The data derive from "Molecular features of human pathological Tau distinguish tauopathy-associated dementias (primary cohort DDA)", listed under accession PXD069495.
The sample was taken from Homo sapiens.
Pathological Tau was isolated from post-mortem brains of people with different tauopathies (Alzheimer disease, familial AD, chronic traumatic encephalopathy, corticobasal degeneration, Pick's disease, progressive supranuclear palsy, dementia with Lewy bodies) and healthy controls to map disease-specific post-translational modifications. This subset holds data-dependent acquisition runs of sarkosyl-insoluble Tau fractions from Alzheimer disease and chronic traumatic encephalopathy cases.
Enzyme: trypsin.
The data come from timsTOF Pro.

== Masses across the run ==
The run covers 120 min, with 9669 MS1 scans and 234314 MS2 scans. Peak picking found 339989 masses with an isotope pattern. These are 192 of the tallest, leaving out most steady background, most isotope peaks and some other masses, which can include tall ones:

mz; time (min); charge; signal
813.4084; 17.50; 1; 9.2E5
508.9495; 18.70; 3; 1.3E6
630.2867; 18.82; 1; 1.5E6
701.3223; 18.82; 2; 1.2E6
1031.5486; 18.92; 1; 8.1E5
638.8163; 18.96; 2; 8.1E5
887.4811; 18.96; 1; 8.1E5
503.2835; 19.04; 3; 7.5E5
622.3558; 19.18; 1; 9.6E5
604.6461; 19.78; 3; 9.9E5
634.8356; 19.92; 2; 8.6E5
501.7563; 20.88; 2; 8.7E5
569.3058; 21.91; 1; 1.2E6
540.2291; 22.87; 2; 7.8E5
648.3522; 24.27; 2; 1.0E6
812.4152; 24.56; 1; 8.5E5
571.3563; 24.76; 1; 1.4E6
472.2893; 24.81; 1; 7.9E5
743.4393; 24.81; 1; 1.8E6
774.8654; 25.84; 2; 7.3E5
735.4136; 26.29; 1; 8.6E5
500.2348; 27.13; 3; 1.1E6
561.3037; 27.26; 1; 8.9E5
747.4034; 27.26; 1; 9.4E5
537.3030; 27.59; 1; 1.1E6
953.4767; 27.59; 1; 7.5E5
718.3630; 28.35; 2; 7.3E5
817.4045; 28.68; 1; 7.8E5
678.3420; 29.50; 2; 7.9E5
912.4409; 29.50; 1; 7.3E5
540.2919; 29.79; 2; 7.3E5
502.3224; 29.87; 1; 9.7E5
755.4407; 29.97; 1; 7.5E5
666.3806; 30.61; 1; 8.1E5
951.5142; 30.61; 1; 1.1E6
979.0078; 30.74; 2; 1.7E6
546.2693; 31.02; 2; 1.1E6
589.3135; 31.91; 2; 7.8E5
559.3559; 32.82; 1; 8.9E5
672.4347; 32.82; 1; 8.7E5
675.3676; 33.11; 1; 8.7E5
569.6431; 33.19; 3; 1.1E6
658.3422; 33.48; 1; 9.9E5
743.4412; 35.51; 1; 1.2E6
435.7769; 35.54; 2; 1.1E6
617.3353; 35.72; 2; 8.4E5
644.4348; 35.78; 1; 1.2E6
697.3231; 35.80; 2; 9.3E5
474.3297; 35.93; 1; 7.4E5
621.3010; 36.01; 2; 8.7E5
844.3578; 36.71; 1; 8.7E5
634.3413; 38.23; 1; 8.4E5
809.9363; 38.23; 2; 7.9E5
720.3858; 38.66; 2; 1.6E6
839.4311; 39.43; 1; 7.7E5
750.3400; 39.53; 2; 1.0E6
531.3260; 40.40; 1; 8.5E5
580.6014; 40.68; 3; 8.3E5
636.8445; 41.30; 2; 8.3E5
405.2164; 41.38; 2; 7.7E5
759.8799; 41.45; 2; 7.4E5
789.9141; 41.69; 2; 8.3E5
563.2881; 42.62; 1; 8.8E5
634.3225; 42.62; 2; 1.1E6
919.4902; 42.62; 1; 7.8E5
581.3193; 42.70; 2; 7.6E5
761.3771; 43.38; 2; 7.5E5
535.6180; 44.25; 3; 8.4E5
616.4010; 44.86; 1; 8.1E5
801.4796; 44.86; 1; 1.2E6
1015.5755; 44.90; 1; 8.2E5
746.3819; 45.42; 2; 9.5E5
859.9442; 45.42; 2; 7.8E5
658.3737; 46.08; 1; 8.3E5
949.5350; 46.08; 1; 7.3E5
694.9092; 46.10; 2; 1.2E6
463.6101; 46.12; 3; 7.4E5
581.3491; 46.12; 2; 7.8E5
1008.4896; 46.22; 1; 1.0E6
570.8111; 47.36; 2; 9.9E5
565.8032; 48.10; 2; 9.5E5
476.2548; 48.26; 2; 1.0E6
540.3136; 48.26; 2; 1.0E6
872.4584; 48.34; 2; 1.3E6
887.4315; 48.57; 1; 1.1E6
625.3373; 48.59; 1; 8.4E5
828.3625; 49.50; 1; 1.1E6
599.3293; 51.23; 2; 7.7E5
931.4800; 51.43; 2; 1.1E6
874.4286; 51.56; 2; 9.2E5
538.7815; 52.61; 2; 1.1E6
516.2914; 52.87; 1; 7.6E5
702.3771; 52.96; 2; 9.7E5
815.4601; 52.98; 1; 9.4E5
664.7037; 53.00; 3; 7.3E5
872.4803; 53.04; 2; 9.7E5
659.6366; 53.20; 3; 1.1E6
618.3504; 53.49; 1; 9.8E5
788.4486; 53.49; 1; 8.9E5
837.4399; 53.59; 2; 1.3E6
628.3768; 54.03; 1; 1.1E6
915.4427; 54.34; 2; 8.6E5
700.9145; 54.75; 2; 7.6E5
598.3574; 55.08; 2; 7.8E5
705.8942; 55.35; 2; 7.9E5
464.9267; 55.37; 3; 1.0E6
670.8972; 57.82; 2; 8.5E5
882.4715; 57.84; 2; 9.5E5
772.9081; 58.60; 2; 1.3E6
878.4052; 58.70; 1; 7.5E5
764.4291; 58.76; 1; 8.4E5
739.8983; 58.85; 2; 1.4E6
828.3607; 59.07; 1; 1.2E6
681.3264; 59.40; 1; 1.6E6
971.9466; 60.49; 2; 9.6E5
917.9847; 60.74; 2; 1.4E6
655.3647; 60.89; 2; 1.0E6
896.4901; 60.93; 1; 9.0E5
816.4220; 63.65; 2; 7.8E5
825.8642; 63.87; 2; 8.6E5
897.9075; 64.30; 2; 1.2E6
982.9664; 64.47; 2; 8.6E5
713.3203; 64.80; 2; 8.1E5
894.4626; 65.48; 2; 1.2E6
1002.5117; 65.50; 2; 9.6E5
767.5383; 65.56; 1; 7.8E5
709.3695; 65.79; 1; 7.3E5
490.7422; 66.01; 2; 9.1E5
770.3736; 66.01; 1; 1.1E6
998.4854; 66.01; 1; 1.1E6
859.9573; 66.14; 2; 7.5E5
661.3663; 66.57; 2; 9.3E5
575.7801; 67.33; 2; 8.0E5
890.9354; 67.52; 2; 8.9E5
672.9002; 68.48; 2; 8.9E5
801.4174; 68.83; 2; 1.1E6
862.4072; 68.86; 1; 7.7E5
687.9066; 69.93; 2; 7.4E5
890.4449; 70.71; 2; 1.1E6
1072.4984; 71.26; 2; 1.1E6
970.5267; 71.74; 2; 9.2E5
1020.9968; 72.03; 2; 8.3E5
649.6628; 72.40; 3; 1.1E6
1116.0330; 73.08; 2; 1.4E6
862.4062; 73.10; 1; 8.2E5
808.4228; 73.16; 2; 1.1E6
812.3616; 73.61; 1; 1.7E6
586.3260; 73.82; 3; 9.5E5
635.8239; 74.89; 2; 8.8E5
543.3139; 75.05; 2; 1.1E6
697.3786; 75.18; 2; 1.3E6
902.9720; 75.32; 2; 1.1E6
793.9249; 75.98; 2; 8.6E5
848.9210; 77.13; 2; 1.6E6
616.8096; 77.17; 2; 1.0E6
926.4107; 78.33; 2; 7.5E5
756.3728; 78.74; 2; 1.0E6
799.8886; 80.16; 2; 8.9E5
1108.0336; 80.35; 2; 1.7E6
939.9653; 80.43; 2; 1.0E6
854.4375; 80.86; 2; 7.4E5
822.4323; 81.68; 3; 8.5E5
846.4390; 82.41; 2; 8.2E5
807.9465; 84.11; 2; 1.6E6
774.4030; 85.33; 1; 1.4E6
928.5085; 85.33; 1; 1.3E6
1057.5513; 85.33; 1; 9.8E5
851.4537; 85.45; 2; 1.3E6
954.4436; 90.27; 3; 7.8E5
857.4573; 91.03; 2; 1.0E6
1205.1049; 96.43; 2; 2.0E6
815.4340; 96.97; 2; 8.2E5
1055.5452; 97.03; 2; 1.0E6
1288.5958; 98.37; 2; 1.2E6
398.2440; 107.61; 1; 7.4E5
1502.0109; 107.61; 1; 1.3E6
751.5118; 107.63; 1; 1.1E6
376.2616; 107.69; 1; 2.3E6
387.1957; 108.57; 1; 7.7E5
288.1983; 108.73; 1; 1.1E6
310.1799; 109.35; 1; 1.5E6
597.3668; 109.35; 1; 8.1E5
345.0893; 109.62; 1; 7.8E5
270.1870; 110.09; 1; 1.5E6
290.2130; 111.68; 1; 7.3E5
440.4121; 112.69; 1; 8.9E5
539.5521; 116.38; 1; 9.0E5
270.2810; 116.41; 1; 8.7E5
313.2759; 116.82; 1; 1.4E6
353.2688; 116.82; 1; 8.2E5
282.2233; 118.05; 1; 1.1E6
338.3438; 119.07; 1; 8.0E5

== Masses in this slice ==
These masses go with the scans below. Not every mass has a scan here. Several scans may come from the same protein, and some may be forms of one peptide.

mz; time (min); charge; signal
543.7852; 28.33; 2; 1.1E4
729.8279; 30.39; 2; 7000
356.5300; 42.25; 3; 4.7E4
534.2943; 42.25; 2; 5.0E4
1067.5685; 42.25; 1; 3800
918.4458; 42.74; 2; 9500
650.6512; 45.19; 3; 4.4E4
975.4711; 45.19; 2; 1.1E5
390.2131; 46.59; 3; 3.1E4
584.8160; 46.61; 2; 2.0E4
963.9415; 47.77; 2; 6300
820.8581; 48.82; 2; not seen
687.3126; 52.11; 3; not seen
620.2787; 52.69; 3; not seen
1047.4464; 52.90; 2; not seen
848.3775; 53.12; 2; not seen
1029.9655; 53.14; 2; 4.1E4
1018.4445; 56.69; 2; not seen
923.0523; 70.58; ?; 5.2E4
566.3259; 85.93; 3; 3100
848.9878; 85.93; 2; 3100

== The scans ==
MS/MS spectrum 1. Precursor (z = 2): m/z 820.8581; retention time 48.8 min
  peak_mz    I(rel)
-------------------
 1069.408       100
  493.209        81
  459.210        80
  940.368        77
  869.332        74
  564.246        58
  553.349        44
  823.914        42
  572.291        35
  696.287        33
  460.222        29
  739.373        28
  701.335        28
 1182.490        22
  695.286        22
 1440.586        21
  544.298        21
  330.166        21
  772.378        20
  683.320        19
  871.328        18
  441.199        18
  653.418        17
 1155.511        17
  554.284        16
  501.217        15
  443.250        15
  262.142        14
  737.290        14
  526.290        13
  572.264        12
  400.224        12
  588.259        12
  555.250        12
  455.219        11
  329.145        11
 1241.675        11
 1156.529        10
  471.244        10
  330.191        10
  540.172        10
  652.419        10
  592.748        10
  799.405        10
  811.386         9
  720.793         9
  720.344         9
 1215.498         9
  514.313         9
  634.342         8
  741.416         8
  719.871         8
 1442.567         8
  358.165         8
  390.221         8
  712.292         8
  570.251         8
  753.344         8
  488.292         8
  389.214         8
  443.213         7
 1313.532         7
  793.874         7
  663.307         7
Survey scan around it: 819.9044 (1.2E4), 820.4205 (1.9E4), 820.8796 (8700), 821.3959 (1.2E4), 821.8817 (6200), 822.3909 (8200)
Matched peaks: 262.14 (y2) | 330.17 (b3) | 441.20 (b4-H2O) | 443.21 (EIEA internal) | 459.21 (b4) | 471.24 (VEEI internal) | 493.21 (y4) | 501.22 (EEIE internal) | 544.30 (a5) | 554.28 (b5-H2O) | 564.25 (y5) | 572.29 (b5) | 683.32 (b6-H2O) | 695.29 (y6) | 701.34 (b6) | 720.79 (y12²⁺) | 772.38 (b7) | 869.33 (y7) | 940.37 (y8) | 1069.41 (y9) | 1182.49 (y10) | 1440.59 (y12)
ID: TVEEIEAC[Propionamide]MAGC[Propionamide]DK
P(correct): 99%
Source protein: Xaa-Pro dipeptidase (PEPD, P12955)

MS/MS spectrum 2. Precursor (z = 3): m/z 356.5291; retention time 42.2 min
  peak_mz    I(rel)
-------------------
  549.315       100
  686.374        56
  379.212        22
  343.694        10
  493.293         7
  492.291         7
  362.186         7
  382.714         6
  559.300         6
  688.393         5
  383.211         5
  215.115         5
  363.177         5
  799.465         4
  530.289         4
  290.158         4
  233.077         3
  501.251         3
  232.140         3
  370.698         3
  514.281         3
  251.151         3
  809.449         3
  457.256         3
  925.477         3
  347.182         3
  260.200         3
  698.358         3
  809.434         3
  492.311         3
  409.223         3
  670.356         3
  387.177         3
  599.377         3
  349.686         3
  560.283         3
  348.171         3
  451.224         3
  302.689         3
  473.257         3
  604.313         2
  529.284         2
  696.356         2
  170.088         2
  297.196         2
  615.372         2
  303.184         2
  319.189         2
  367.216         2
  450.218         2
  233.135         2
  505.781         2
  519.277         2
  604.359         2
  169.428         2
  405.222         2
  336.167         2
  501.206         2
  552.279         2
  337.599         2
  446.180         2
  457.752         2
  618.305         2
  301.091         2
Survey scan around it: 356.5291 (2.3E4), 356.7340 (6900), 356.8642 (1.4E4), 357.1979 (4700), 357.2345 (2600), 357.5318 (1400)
Matched peaks: 215.12 (y2-NH3) | 232.14 (y2) | 251.15 (LH internal) | 343.69 (y6²⁺) | 362.19 (y3-NH3) | 379.21 (y3) | 457.26 (y8²⁺) | 492.29 (y4) | 501.25 (b5-H2O) | 505.78 (y9²⁺) | 519.28 (b5) | 549.32 (y5) | 686.37 (y6) | 799.47 (y7)
ID: GPNLHGLFGR
P(correct): 99%
Source protein: Cytochrome c (CYCS, P99999)

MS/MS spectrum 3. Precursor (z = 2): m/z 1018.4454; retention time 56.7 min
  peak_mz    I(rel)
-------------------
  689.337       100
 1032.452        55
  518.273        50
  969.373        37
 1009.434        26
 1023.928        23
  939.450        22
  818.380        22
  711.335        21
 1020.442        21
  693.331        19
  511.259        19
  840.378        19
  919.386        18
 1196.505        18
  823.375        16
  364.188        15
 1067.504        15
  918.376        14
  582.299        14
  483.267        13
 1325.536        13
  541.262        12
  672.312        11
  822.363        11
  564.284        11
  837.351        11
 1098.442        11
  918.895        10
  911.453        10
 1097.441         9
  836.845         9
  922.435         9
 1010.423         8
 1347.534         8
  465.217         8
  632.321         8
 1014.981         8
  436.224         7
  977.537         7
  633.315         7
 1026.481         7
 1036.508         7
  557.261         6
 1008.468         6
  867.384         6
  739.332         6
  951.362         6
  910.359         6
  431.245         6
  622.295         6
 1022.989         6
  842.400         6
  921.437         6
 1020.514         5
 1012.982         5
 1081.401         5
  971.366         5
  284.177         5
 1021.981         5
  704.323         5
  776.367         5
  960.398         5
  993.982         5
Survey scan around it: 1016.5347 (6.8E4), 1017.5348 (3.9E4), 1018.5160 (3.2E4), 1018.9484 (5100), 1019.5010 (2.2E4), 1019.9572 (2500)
Matched peaks: 284.18 (y2) | 364.19 (b3) | 431.25 (y3) | 511.26 (b4) | 518.27 (y4) | 564.28 (b5-H2O) | 582.30 (b5) | 632.32 (y5) | 672.31 (y6-NH3) | 689.34 (y6) | 693.33 (b6-H2O) | 711.34 (b6) | 818.38 (y7) | 822.36 (b7-H2O) | 836.85 (y14²⁺) | 837.35 (y14²⁺+i) | 840.38 (b7) | 911.45 (a8) | 918.38 (y15²⁺) | 921.44 (b8-H2O) | 939.45 (b8) | 951.36 (y8-H2O) | 969.37 (y8) | 1009.43 (parent-H2O²⁺) | 1067.50 (b9) | 1097.44 (y9) | 1098.44 (y9+i) | 1196.51 (y10) | 1325.54 (y11) | 1347.53 (b11)
ID: TVYFAEEVQC[Trioxidation]EGNSFHK
P(correct): 90%
Source protein: Cysteine and glycine-rich protein 1 (CSRP1, P21291)

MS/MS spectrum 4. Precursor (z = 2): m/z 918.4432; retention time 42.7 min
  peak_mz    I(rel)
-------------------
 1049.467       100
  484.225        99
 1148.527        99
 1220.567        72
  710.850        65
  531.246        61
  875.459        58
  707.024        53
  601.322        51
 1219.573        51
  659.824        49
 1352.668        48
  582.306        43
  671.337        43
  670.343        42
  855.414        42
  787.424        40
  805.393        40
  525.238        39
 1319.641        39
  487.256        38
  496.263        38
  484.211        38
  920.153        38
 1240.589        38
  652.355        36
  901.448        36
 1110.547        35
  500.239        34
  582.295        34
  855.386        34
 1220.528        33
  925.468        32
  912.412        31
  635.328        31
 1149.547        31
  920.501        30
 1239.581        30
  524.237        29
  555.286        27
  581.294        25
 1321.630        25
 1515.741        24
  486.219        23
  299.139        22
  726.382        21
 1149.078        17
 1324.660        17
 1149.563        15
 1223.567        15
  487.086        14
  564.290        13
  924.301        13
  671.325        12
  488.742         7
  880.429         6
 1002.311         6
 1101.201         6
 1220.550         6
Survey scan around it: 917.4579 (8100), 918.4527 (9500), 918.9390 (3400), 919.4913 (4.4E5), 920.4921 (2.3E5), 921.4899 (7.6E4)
Matched peaks: 484.23 (y3) | 500.24 (b5-H2O) | 525.24 (y8²⁺) | 659.82 (y11²⁺) | 670.34 (b7-H2O) | 787.42 (b8) | 855.39 (y6) | 912.41 (y7) | 1049.47 (y8) | 1110.55 (b11) | 1148.53 (y9) | 1219.57 (y10) | 1220.57 (y10+i) | 1239.58 (b12) | 1240.59 (b12+i) | 1352.67 (b13) | 1515.74 (b14)
ID: LDSTTVAVHGEEIYC[Propionamide]K
P(correct): 99%
Source protein: Cysteine and glycine-rich protein 1 (CSRP1, P21291)

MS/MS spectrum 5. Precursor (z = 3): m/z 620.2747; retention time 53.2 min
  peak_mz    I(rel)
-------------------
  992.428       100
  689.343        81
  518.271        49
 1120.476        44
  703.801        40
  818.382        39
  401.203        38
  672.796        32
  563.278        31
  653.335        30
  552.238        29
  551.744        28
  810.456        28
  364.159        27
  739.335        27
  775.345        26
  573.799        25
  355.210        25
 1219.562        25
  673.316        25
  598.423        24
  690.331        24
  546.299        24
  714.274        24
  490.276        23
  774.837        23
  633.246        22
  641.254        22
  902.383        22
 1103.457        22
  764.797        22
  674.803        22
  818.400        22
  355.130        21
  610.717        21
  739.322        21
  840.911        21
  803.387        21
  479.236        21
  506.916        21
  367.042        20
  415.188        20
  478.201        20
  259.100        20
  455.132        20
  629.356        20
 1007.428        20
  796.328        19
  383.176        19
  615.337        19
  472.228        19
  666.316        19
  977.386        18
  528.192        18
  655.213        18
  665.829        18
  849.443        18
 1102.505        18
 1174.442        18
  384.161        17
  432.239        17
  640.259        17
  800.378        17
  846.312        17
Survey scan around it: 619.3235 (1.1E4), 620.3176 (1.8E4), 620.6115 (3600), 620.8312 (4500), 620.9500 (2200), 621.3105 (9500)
Relative to scan 3, the neutral mass is about 177.07 Da lighter. The peaks in common include that scan's y4, y6 and y7.
Matched peaks: 364.16 (b3-H2O) | 518.27 (y4) | 551.74 (y9-H2O²⁺) | 552.24 (y9-NH3²⁺) | 640.26 (b5) | 674.80 (y11²⁺) | 689.34 (y6) | 739.32 (y12²⁺) | 739.34 (b6) | 774.84 (y13²⁺) | 775.35 (y13²⁺+i) | 800.38 (y7-H2O) | 818.38 (y7) | 992.43 (y8) | 1103.46 (y9-NH3) | 1120.48 (y9) | 1219.56 (y10)
ID: YFAEEVQC[Propionamide]EGNSFHK
P(correct): 99%
Source protein: Cysteine and glycine-rich protein 1 (CSRP1, P21291)

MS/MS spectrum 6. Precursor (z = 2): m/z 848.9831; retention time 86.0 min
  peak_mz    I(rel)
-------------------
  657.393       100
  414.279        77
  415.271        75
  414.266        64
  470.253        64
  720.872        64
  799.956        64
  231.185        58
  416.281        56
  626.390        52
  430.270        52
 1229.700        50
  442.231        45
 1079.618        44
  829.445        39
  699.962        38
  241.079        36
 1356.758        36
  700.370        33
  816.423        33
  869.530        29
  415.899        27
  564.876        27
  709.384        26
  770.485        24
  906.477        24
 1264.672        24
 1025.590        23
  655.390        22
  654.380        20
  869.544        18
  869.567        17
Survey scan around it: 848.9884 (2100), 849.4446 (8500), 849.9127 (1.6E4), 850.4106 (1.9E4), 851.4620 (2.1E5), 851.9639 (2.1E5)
Matched peaks: 414.27 (y4) | 442.23 (LQEA internal) | 470.25 (b4) | 626.39 (a6) | 654.38 (b6) | 657.39 (y7) | 770.49 (y8) | 869.54 (y9) | 1025.59 (y10-H2O) | 1356.76 (y13)
ID: VLQEALC[Propionamide]VISGVPGLK
P(correct): 90%
Source protein: Stalled ribosome sensor GCN1 (GCN1, Q92616)

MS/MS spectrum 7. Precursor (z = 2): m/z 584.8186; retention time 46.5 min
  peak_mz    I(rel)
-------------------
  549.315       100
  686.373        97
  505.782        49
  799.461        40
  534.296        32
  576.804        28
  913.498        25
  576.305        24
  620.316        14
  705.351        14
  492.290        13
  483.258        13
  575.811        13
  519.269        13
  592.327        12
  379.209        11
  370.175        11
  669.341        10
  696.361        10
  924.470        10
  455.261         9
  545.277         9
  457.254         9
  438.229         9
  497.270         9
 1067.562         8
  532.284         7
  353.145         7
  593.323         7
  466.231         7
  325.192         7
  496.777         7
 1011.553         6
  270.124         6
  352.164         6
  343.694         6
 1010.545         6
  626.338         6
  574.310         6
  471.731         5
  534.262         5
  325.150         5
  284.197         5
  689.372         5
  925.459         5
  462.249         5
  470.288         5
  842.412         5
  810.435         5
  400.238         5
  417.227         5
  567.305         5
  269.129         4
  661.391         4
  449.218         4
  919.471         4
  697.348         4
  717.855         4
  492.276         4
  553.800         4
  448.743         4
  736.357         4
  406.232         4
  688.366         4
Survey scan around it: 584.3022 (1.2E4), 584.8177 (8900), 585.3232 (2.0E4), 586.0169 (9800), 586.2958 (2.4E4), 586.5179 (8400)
Against scan 2, this peptide measures about 101.06 Da heavier. Shared peaks include scan 2's y3, y4, y5, y6, y6²⁺, y7, y8²⁺ and y9²⁺.
Matched peaks: 343.69 (y6²⁺) | 352.16 (b4-H2O) | 353.15 (b4-NH3) | 370.18 (b4) | 379.21 (y3) | 400.24 (y7²⁺) | 448.74 (y8-NH3²⁺) | 455.26 (a5) | 457.25 (y8²⁺) | 462.25 (PNLH internal) | 466.23 (b5-NH3) | 483.26 (b5) | 492.29 (y4) | 497.27 (y9-NH3²⁺) | 505.78 (y9²⁺) | 519.27 (PNLHG internal) | 532.28 (y5-NH3) | 534.30 (y10²⁺) | 549.32 (y5) | 575.81 (parent-H2O²⁺) | 576.31 (parent-NH3²⁺) | 576.80 (parent-NH3²⁺+i) | 620.32 (b6) | 669.34 (y6-NH3) | 686.37 (y6) | 799.46 (y7) | 913.50 (y8) | 919.47 (b9-H2O) | 1010.55 (y9) | 1011.55 (y9+i) | 1067.56 (y10)
ID: TGPNLHGLFGR
P(correct): 99%
Source protein: Cytochrome c (CYCS, P99999)

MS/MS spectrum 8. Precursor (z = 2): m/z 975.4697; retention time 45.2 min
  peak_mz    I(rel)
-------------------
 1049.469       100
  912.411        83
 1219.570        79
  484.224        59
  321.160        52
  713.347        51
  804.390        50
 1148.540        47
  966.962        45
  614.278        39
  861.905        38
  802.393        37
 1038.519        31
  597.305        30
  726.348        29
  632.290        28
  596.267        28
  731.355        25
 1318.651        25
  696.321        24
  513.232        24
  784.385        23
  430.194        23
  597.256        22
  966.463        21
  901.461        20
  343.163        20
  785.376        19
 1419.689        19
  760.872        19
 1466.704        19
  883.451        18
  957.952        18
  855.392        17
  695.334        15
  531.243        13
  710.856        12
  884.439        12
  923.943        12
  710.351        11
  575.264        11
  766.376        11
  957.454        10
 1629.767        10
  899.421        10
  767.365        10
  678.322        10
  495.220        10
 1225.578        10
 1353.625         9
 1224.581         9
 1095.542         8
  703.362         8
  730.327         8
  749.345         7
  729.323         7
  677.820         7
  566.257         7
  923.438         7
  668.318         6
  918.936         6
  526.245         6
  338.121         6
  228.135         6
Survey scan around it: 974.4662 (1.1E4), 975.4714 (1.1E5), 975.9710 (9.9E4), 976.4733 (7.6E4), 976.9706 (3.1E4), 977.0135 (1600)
Against scan 4, the neutral mass is about 114.05 Da heavier. The peaks in common include that scan's y3, y6, y7, y8, y9 and y10. Moved by the same mass: scan 4's b8 to 901.46 (b9 here), b11 to 1224.58 (b12 here), b12 to 1353.63 (b13 here), b13 to 1466.70 (b14 here), b14 to 1629.77 (b15 here).
Matched peaks: 228.14 (b2) | 321.16 (y2) | 343.16 (b3) | 430.19 (b4) | 484.22 (y3) | 513.23 (b5-H2O) | 531.24 (b5) | 566.26 (y9-NH3²⁺) | 597.31 (y4) | 614.28 (b6-H2O) | 632.29 (b6) | 668.32 (b13-H2O²⁺) | 703.36 (a7) | 710.35 (y12²⁺) | 710.86 (y12²⁺+i) | 713.35 (b7-H2O) | 726.35 (y5) | 731.36 (b7) | 760.87 (y13²⁺) | 784.39 (b8-H2O) | 785.38 (b8-NH3) | 802.39 (b8) | 804.39 (y14²⁺) | 855.39 (y6) | 861.91 (y15²⁺) | 883.45 (b9-H2O) | 884.44 (b9-NH3) | 901.46 (b9) | 912.41 (y7) | 966.46 (parent-H2O²⁺) | 966.96 (parent-NH3²⁺) | 1038.52 (b10) | 1049.47 (y8) | 1095.54 (b11) | 1148.54 (y9) | 1219.57 (y10) | 1224.58 (b12) | 1225.58 (b12+i) | 1318.65 (y11) | 1353.63 (b13) | 1419.69 (y12) | 1466.70 (b14) | 1629.77 (b15)
ID: NLDSTTVAVHGEEIYC[Propionamide]K
P(correct): 99%
Source protein: Cysteine and glycine-rich protein 1 (CSRP1, P21291)

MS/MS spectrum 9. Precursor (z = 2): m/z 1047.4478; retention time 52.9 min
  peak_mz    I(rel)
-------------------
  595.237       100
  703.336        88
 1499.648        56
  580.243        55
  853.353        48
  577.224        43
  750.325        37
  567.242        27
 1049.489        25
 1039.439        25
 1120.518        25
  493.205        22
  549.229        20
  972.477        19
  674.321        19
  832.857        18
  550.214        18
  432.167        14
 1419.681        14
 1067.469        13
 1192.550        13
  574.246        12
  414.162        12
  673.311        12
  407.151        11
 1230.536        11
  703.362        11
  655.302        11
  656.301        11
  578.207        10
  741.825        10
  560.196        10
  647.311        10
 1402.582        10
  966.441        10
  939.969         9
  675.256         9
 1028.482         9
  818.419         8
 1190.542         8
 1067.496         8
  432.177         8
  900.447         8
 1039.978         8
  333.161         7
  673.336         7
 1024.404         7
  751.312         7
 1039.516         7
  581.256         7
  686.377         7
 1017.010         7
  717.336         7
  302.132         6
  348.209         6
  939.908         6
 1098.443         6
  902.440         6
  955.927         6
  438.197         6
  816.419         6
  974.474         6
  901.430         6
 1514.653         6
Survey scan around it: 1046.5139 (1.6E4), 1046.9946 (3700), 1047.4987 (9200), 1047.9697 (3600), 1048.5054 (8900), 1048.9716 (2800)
Matched peaks: 302.13 (y3-NH3) | 414.16 (b4-H2O) | 432.18 (b4) | 493.21 (y4) | 567.24 (a5) | 577.22 (b5-H2O) | 578.21 (b5-NH3) | 580.24 (y5) | 595.24 (b5) | 675.26 (b6-NH3) | 741.83 (y13-NH3²⁺) | 750.33 (y13²⁺) | 853.35 (y7) | 966.44 (y8) | 1049.49 (y9-H2O) | 1067.50 (y9) | 1230.54 (y10) | 1402.58 (y12) | 1499.65 (y13) | 1514.65 (b13)
ID: ESTNYPGDYTLC[Propionamide]VSC[Propionamide]DGK
P(correct): 99%
Source protein: Tyrosine-protein kinase CSK (CSK, P41240)

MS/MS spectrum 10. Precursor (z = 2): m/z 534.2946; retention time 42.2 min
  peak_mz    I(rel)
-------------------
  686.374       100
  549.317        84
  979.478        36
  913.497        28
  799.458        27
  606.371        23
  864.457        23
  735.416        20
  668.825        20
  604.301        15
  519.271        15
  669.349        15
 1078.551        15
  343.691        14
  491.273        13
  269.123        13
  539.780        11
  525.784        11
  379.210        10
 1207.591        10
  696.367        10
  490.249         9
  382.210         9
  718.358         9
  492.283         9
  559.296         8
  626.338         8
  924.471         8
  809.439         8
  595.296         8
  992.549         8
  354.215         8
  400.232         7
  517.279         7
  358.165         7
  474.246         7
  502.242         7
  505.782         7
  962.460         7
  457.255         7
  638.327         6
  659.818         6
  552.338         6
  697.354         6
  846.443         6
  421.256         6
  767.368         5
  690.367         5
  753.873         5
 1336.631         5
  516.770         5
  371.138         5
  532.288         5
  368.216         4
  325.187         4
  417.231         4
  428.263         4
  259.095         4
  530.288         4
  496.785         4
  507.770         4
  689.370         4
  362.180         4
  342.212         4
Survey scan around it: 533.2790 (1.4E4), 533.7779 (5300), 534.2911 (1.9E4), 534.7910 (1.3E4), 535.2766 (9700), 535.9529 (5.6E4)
The same neutral mass as scan 2, in a different charge state and at about the same time. Shared peaks include that scan's b5, y3, y5, y6, y6²⁺, y7, y8²⁺ and y9²⁺.
Matched peaks: 269.12 (b3) | 325.19 (PNL internal) | 343.69 (y6²⁺) | 354.22 (a4) | 362.18 (y3-NH3) | 379.21 (y3) | 382.21 (b4) | 400.23 (y7²⁺) | 421.26 (LHGL internal) | 457.26 (y8²⁺) | 491.27 (a5) | 502.24 (b5-NH3) | 505.78 (y9²⁺) | 519.27 (b5) | 525.78 (parent-NH3²⁺) | 532.29 (y5-NH3) | 549.32 (y5) | 669.35 (y6-NH3) | 686.37 (y6) | 689.37 (b7) | 799.46 (y7) | 913.50 (y8)
ID: GPNLHGLFGR
P(correct): 99%
Source protein: Cytochrome c (CYCS, P99999)

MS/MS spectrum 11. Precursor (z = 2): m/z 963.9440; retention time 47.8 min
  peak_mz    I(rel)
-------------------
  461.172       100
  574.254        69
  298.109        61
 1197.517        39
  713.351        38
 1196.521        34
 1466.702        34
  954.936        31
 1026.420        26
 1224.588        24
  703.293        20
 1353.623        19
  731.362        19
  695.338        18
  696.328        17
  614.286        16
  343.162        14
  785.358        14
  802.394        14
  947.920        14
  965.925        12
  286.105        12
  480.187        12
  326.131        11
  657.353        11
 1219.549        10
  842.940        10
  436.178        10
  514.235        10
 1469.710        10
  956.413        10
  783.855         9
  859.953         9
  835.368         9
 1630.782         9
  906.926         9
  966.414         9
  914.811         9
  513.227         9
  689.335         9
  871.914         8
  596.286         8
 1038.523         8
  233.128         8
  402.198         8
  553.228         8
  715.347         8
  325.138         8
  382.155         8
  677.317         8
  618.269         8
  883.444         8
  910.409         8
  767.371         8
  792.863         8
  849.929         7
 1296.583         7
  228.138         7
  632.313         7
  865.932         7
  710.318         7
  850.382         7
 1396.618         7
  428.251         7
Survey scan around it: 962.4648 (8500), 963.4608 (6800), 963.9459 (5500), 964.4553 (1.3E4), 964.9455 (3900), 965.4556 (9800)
Against scan 8, this peptide measures about 23.05 Da lighter. The peaks in common include that scan's b2, b3, b7, b8, b10, b12, b13 and b14. Moved by the same mass: scan 8's y2 to 298.11, y3 to 461.17, y4 to 574.25, y5 to 703.29, y8 to 1026.42.
Matched peaks: 228.14 (b2) | 298.11 (y2) | 326.13 (b3-NH3) | 343.16 (b3) | 461.17 (y3) | 513.23 (b5-H2O) | 574.25 (y4) | 614.29 (b6-H2O) | 677.32 (b13²⁺) | 703.29 (y5) | 713.35 (b7-H2O) | 731.36 (b7) | 783.86 (y14-H2O²⁺) | 785.36 (b8-NH3) | 792.86 (y14²⁺) | 802.39 (b8) | 850.38 (y15²⁺) | 883.44 (b9-H2O) | 906.93 (y16²⁺) | 954.94 (parent-H2O²⁺) | 1026.42 (y8) | 1038.52 (b10) | 1196.52 (y10) | 1197.52 (y10+i) | 1224.59 (b12) | 1353.62 (b13) | 1396.62 (y12) | 1466.70 (b14)
ID: NLDSTTVAVHGEEIYC[Trioxidation]K
P(correct): 90%
Source protein: Cysteine and glycine-rich protein 1 (CSRP1, P21291)

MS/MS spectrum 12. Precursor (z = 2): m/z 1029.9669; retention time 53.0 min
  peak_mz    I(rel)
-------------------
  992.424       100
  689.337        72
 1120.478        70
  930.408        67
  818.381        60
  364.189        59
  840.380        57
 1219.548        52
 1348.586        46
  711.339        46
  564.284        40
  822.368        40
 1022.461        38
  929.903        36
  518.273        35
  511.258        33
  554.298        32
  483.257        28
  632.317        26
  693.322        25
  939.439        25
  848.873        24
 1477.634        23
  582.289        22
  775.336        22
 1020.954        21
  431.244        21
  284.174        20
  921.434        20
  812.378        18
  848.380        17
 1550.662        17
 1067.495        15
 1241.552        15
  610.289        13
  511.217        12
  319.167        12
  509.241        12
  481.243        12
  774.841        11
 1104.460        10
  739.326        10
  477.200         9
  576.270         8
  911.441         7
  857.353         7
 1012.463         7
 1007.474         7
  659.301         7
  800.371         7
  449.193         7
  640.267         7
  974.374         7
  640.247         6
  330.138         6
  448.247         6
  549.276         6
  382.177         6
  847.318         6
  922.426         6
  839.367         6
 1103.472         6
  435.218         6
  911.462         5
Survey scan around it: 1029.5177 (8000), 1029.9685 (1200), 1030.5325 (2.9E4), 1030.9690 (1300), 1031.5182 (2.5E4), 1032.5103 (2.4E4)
Relative to scan 3, the neutral mass is about 23.04 Da heavier. The peaks in common include scan 3's b8, b9, y2, y3, y4, y5, y6 and y7. Shifted by that mass, divided by the ion's charge: scan 3's y8 to 992.42, y9 to 1120.48, y10 to 1219.55, y11 to 1348.59, y14²⁺ to 848.38.
Matched peaks: 284.17 (y2) | 364.19 (b3) | 382.18 (YFA internal) | 431.24 (y3) | 477.20 (FAEE internal) | 481.24 (VYFA internal) | 511.22 (YFAE internal) | 511.26 (b4) | 518.27 (y4) | 554.30 (a5) | 564.28 (b5-H2O) | 582.29 (b5) | 610.29 (y10²⁺) | 632.32 (y5) | 689.34 (y6) | 693.32 (b6-H2O) | 711.34 (b6) | 739.33 (y12²⁺) | 774.84 (y13²⁺) | 800.37 (y7-H2O) | 812.38 (a7) | 818.38 (y7) | 822.37 (b7-H2O) | 839.37 (y14-H2O²⁺) | 840.38 (b7) | 848.38 (y14²⁺) | 921.43 (b8-H2O) | 929.90 (y15²⁺) | 930.41 (y15²⁺+i) | 939.44 (b8) | 992.42 (y8) | 1020.95 (parent-H2O²⁺) | 1067.50 (b9) | 1103.47 (y9-NH3) | 1120.48 (y9) | 1219.55 (y10) | 1241.55 (b10) | 1348.59 (y11) | 1477.63 (y12)
ID: TVYFAEEVQC[Propionamide]EGNSFHK
P(correct): 99%
Source protein: Cysteine and glycine-rich protein 1 (CSRP1, P21291)

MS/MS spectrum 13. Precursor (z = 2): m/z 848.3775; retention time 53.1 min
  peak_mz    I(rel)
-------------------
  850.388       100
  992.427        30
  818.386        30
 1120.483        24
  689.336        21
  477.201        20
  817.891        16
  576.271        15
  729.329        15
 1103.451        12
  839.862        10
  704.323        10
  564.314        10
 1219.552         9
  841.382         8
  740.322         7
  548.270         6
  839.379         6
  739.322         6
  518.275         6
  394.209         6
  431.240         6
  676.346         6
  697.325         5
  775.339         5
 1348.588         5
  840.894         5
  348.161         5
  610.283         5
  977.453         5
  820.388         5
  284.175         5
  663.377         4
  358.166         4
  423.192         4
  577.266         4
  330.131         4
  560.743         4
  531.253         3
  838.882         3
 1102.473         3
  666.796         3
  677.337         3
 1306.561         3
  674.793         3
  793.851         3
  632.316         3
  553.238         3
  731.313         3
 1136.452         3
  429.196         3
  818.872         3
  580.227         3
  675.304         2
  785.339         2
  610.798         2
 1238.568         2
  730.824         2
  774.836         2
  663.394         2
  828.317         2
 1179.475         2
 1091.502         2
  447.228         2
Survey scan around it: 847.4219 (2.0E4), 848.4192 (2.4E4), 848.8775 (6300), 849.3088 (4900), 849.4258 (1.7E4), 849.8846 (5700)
Against scan 5, this peptide measures about 163.06 Da lighter. Recurring here: that scan's y6, y7, y8, y9, y10, y11²⁺, y12²⁺ and y13²⁺. Moved by the same mass: that scan's b5 to 477.20 (b4 here), b6 to 576.27 (b5 here).
Matched peaks: 284.18 (y2) | 330.13 (AEE internal) | 348.16 (b3) | 429.20 (AEEV internal) | 431.24 (y3) | 477.20 (b4) | 518.28 (y4) | 548.27 (a5) | 560.74 (y9²⁺) | 576.27 (b5) | 610.28 (y10²⁺) | 632.32 (y5) | 674.79 (y11²⁺) | 689.34 (y6) | 704.32 (b6) | 739.32 (y12²⁺) | 774.84 (y13²⁺) | 818.39 (y7) | 839.38 (parent-H2O²⁺) | 839.86 (parent-NH3²⁺) | 992.43 (y8) | 1102.47 (y9-H2O) | 1103.45 (y9-NH3) | 1120.48 (y9) | 1219.55 (y10) | 1348.59 (y11)
ID: FAEEVQC[Propionamide]EGNSFHK
P(correct): 99%
Source protein: Cysteine and glycine-rich protein 1 (CSRP1, P21291)

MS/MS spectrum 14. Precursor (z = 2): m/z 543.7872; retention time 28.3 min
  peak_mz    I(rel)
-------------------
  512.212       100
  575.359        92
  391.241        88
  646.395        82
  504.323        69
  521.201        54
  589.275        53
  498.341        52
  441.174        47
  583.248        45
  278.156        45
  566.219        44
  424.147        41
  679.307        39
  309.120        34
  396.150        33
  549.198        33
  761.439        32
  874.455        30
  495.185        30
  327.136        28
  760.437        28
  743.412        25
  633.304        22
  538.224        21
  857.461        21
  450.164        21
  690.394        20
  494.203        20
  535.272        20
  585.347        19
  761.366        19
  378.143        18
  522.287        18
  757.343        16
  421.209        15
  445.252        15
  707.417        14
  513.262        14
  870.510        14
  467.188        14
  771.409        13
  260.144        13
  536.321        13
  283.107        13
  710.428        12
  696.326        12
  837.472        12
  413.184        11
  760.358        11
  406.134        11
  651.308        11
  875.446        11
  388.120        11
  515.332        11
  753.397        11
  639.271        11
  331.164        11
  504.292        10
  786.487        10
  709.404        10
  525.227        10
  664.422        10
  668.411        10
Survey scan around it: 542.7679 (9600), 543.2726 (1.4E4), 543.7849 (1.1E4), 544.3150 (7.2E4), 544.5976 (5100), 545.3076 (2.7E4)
Matched peaks: 260.14 (y2-H2O) | 278.16 (y2) | 309.12 (b3-H2O) | 327.14 (b3) | 391.24 (y3) | 424.15 (b4-NH3) | 441.17 (b4) | 494.20 (b5-H2O) | 495.19 (b5-NH3) | 504.32 (y4) | 512.21 (b5) | 535.27 (parent-NH3²⁺) | 566.22 (b6-NH3) | 575.36 (y5) | 583.25 (b6) | 646.40 (y6) | 679.31 (b7-NH3) | 696.33 (b7) | 743.41 (y7-NH3) | 760.44 (y7) | 857.46 (y8-NH3)
ID: [Glu->pyro-Glu]-ETNNAAIIMK
P(correct): 75%
Source protein: Glia maturation factor beta (GMFB, P60983), if the peptide is right

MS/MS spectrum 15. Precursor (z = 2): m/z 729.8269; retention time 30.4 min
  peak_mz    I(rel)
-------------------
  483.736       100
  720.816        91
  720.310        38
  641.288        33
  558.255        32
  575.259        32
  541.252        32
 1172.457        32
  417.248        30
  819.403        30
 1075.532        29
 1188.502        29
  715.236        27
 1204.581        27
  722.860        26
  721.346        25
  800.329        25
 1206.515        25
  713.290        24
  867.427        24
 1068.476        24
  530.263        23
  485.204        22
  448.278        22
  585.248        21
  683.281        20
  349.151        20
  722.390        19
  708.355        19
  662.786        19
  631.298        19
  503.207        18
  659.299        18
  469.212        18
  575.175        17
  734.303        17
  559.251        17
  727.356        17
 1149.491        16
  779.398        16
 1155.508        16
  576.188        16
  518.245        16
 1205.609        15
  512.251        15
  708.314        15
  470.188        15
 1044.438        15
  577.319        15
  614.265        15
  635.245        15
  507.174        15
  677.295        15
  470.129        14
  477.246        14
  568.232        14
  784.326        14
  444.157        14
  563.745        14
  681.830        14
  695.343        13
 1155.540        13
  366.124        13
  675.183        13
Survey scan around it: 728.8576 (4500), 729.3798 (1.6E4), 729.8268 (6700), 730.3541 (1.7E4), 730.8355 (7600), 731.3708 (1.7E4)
Matched peaks: 448.28 (y4) | 575.18 (b5-NH3) | 577.32 (y5) | 708.36 (y6) | 720.31 (parent-H2O²⁺) | 720.82 (parent-NH3²⁺) | 779.40 (y7) | 1068.48 (y10) | 1155.51 (y11)
ID: QC[Propionamide]SDSSAMESLTK at M+1
P(correct): 85%
Source protein: Stalled ribosome sensor GCN1 (GCN1, Q92616)

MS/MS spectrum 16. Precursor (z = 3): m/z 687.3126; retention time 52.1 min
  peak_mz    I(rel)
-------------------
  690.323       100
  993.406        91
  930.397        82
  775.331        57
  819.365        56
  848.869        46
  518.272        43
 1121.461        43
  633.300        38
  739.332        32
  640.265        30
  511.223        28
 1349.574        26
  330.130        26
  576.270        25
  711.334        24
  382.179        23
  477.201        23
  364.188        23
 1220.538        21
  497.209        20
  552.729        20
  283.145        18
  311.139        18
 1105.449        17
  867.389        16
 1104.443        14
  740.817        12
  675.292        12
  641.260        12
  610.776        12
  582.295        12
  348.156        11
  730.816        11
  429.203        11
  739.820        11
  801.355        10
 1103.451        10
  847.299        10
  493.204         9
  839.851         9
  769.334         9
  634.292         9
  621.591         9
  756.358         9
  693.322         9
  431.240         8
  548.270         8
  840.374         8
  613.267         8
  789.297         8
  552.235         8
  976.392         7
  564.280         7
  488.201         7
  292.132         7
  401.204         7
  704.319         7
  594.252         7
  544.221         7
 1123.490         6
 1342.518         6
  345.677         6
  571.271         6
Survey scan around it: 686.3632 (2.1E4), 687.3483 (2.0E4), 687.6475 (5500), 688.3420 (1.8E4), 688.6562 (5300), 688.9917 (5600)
Relative to scan 12, this peptide measures about 1.00 Da heavier. Shared peaks include that scan's b3, b5, b6, b7, y3 and y4. Moved by the same mass: scan 12's y5 to 633.30, y6 to 690.32, y7 to 819.37, y8 to 993.41, y9 to 1121.46.
Matched peaks: 283.15 (YF-CO internal) | 311.14 (YF internal) | 330.13 (AEE internal) | 348.16 (FAE internal) | 364.19 (b3) | 382.18 (YFA internal) | 431.24 (y3) | 477.20 (FAEE internal) | 488.20 (y8-H2O²⁺) | 497.21 (y8²⁺) | 511.22 (YFAE internal) | 518.27 (y4) | 552.24 (y9-H2O²⁺) | 552.73 (y9-NH3²⁺) | 564.28 (b5-H2O) | 582.30 (b5) | 610.78 (y10²⁺) | 633.30 (y5) | 675.29 (y11²⁺) | 690.32 (y6) | 693.32 (b6-H2O) | 711.33 (b6) | 730.82 (y12-H2O²⁺) | 739.82 (y12²⁺) | 775.33 (y13²⁺) | 801.36 (y7-H2O) | 819.37 (y7) | 839.85 (y14-H2O²⁺) | 840.37 (b7) | 848.87 (y14²⁺) | 930.40 (y15²⁺) | 976.39 (y8-NH3) | 993.41 (y8) | 1103.45 (y9-H2O) | 1104.44 (y9-NH3) | 1105.45 (y9-NH3+i) | 1121.46 (y9) | 1220.54 (y10) | 1349.57 (y11)
ID: TVYFAEEVQC[Propionamide]EGN[Deamidated]SFHK
P(correct): 99%
Source protein: Cysteine and glycine-rich protein 1 (CSRP1, P21291)

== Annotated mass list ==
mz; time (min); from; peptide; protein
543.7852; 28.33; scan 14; [Glu->pyro-Glu]-ETNNAAIIMK (uncertain); GMFB, if the peptide is right
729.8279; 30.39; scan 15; QC[Propionamide]SDSSAMESLTK at M+1; GCN1
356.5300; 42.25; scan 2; GPNLHGLFGR; CYCS
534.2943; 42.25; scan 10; GPNLHGLFGR; CYCS
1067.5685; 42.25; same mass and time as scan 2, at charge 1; GPNLHGLFGR; CYCS
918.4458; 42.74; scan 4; LDSTTVAVHGEEIYC[Propionamide]K; CSRP1
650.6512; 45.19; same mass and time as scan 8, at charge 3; NLDSTTVAVHGEEIYC[Propionamide]K; CSRP1
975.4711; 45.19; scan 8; NLDSTTVAVHGEEIYC[Propionamide]K; CSRP1
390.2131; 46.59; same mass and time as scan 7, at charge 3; TGPNLHGLFGR; CYCS
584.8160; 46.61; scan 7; TGPNLHGLFGR; CYCS
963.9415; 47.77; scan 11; NLDSTTVAVHGEEIYC[Trioxidation]K; CSRP1
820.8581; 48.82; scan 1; TVEEIEAC[Propionamide]MAGC[Propionamide]DK; PEPD
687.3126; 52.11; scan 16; TVYFAEEVQC[Propionamide]EGN[Deamidated]SFHK; CSRP1
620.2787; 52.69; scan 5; YFAEEVQC[Propionamide]EGNSFHK; CSRP1
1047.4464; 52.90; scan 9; ESTNYPGDYTLC[Propionamide]VSC[Propionamide]DGK; CSK
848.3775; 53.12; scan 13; FAEEVQC[Propionamide]EGNSFHK; CSRP1
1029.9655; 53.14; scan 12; TVYFAEEVQC[Propionamide]EGNSFHK; CSRP1
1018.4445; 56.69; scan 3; TVYFAEEVQC[Trioxidation]EGNSFHK; CSRP1
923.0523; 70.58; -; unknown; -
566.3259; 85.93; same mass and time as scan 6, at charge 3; VLQEALC[Propionamide]VISGVPGLK; GCN1
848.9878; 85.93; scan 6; VLQEALC[Propionamide]VISGVPGLK; GCN1

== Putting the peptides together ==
- Scans 2, 7 and 10: 2 peptides of Cytochrome c (CYCS, P99999). These scans cover residues 29-39 of its 105 residues.
- Scans 3, 4, 5, 8, 11, 12, 13 and 16: 5 peptides of Cysteine and glycine-rich protein 1 (CSRP1, P21291). These scans cover residues 16-32 and 43-59 of its 193 residues.
- Scans 6 and 15: 2 peptides of Stalled ribosome sensor GCN1 (GCN1, Q92616). These scans cover residues 328-340 and 642-657 of its 2671 residues.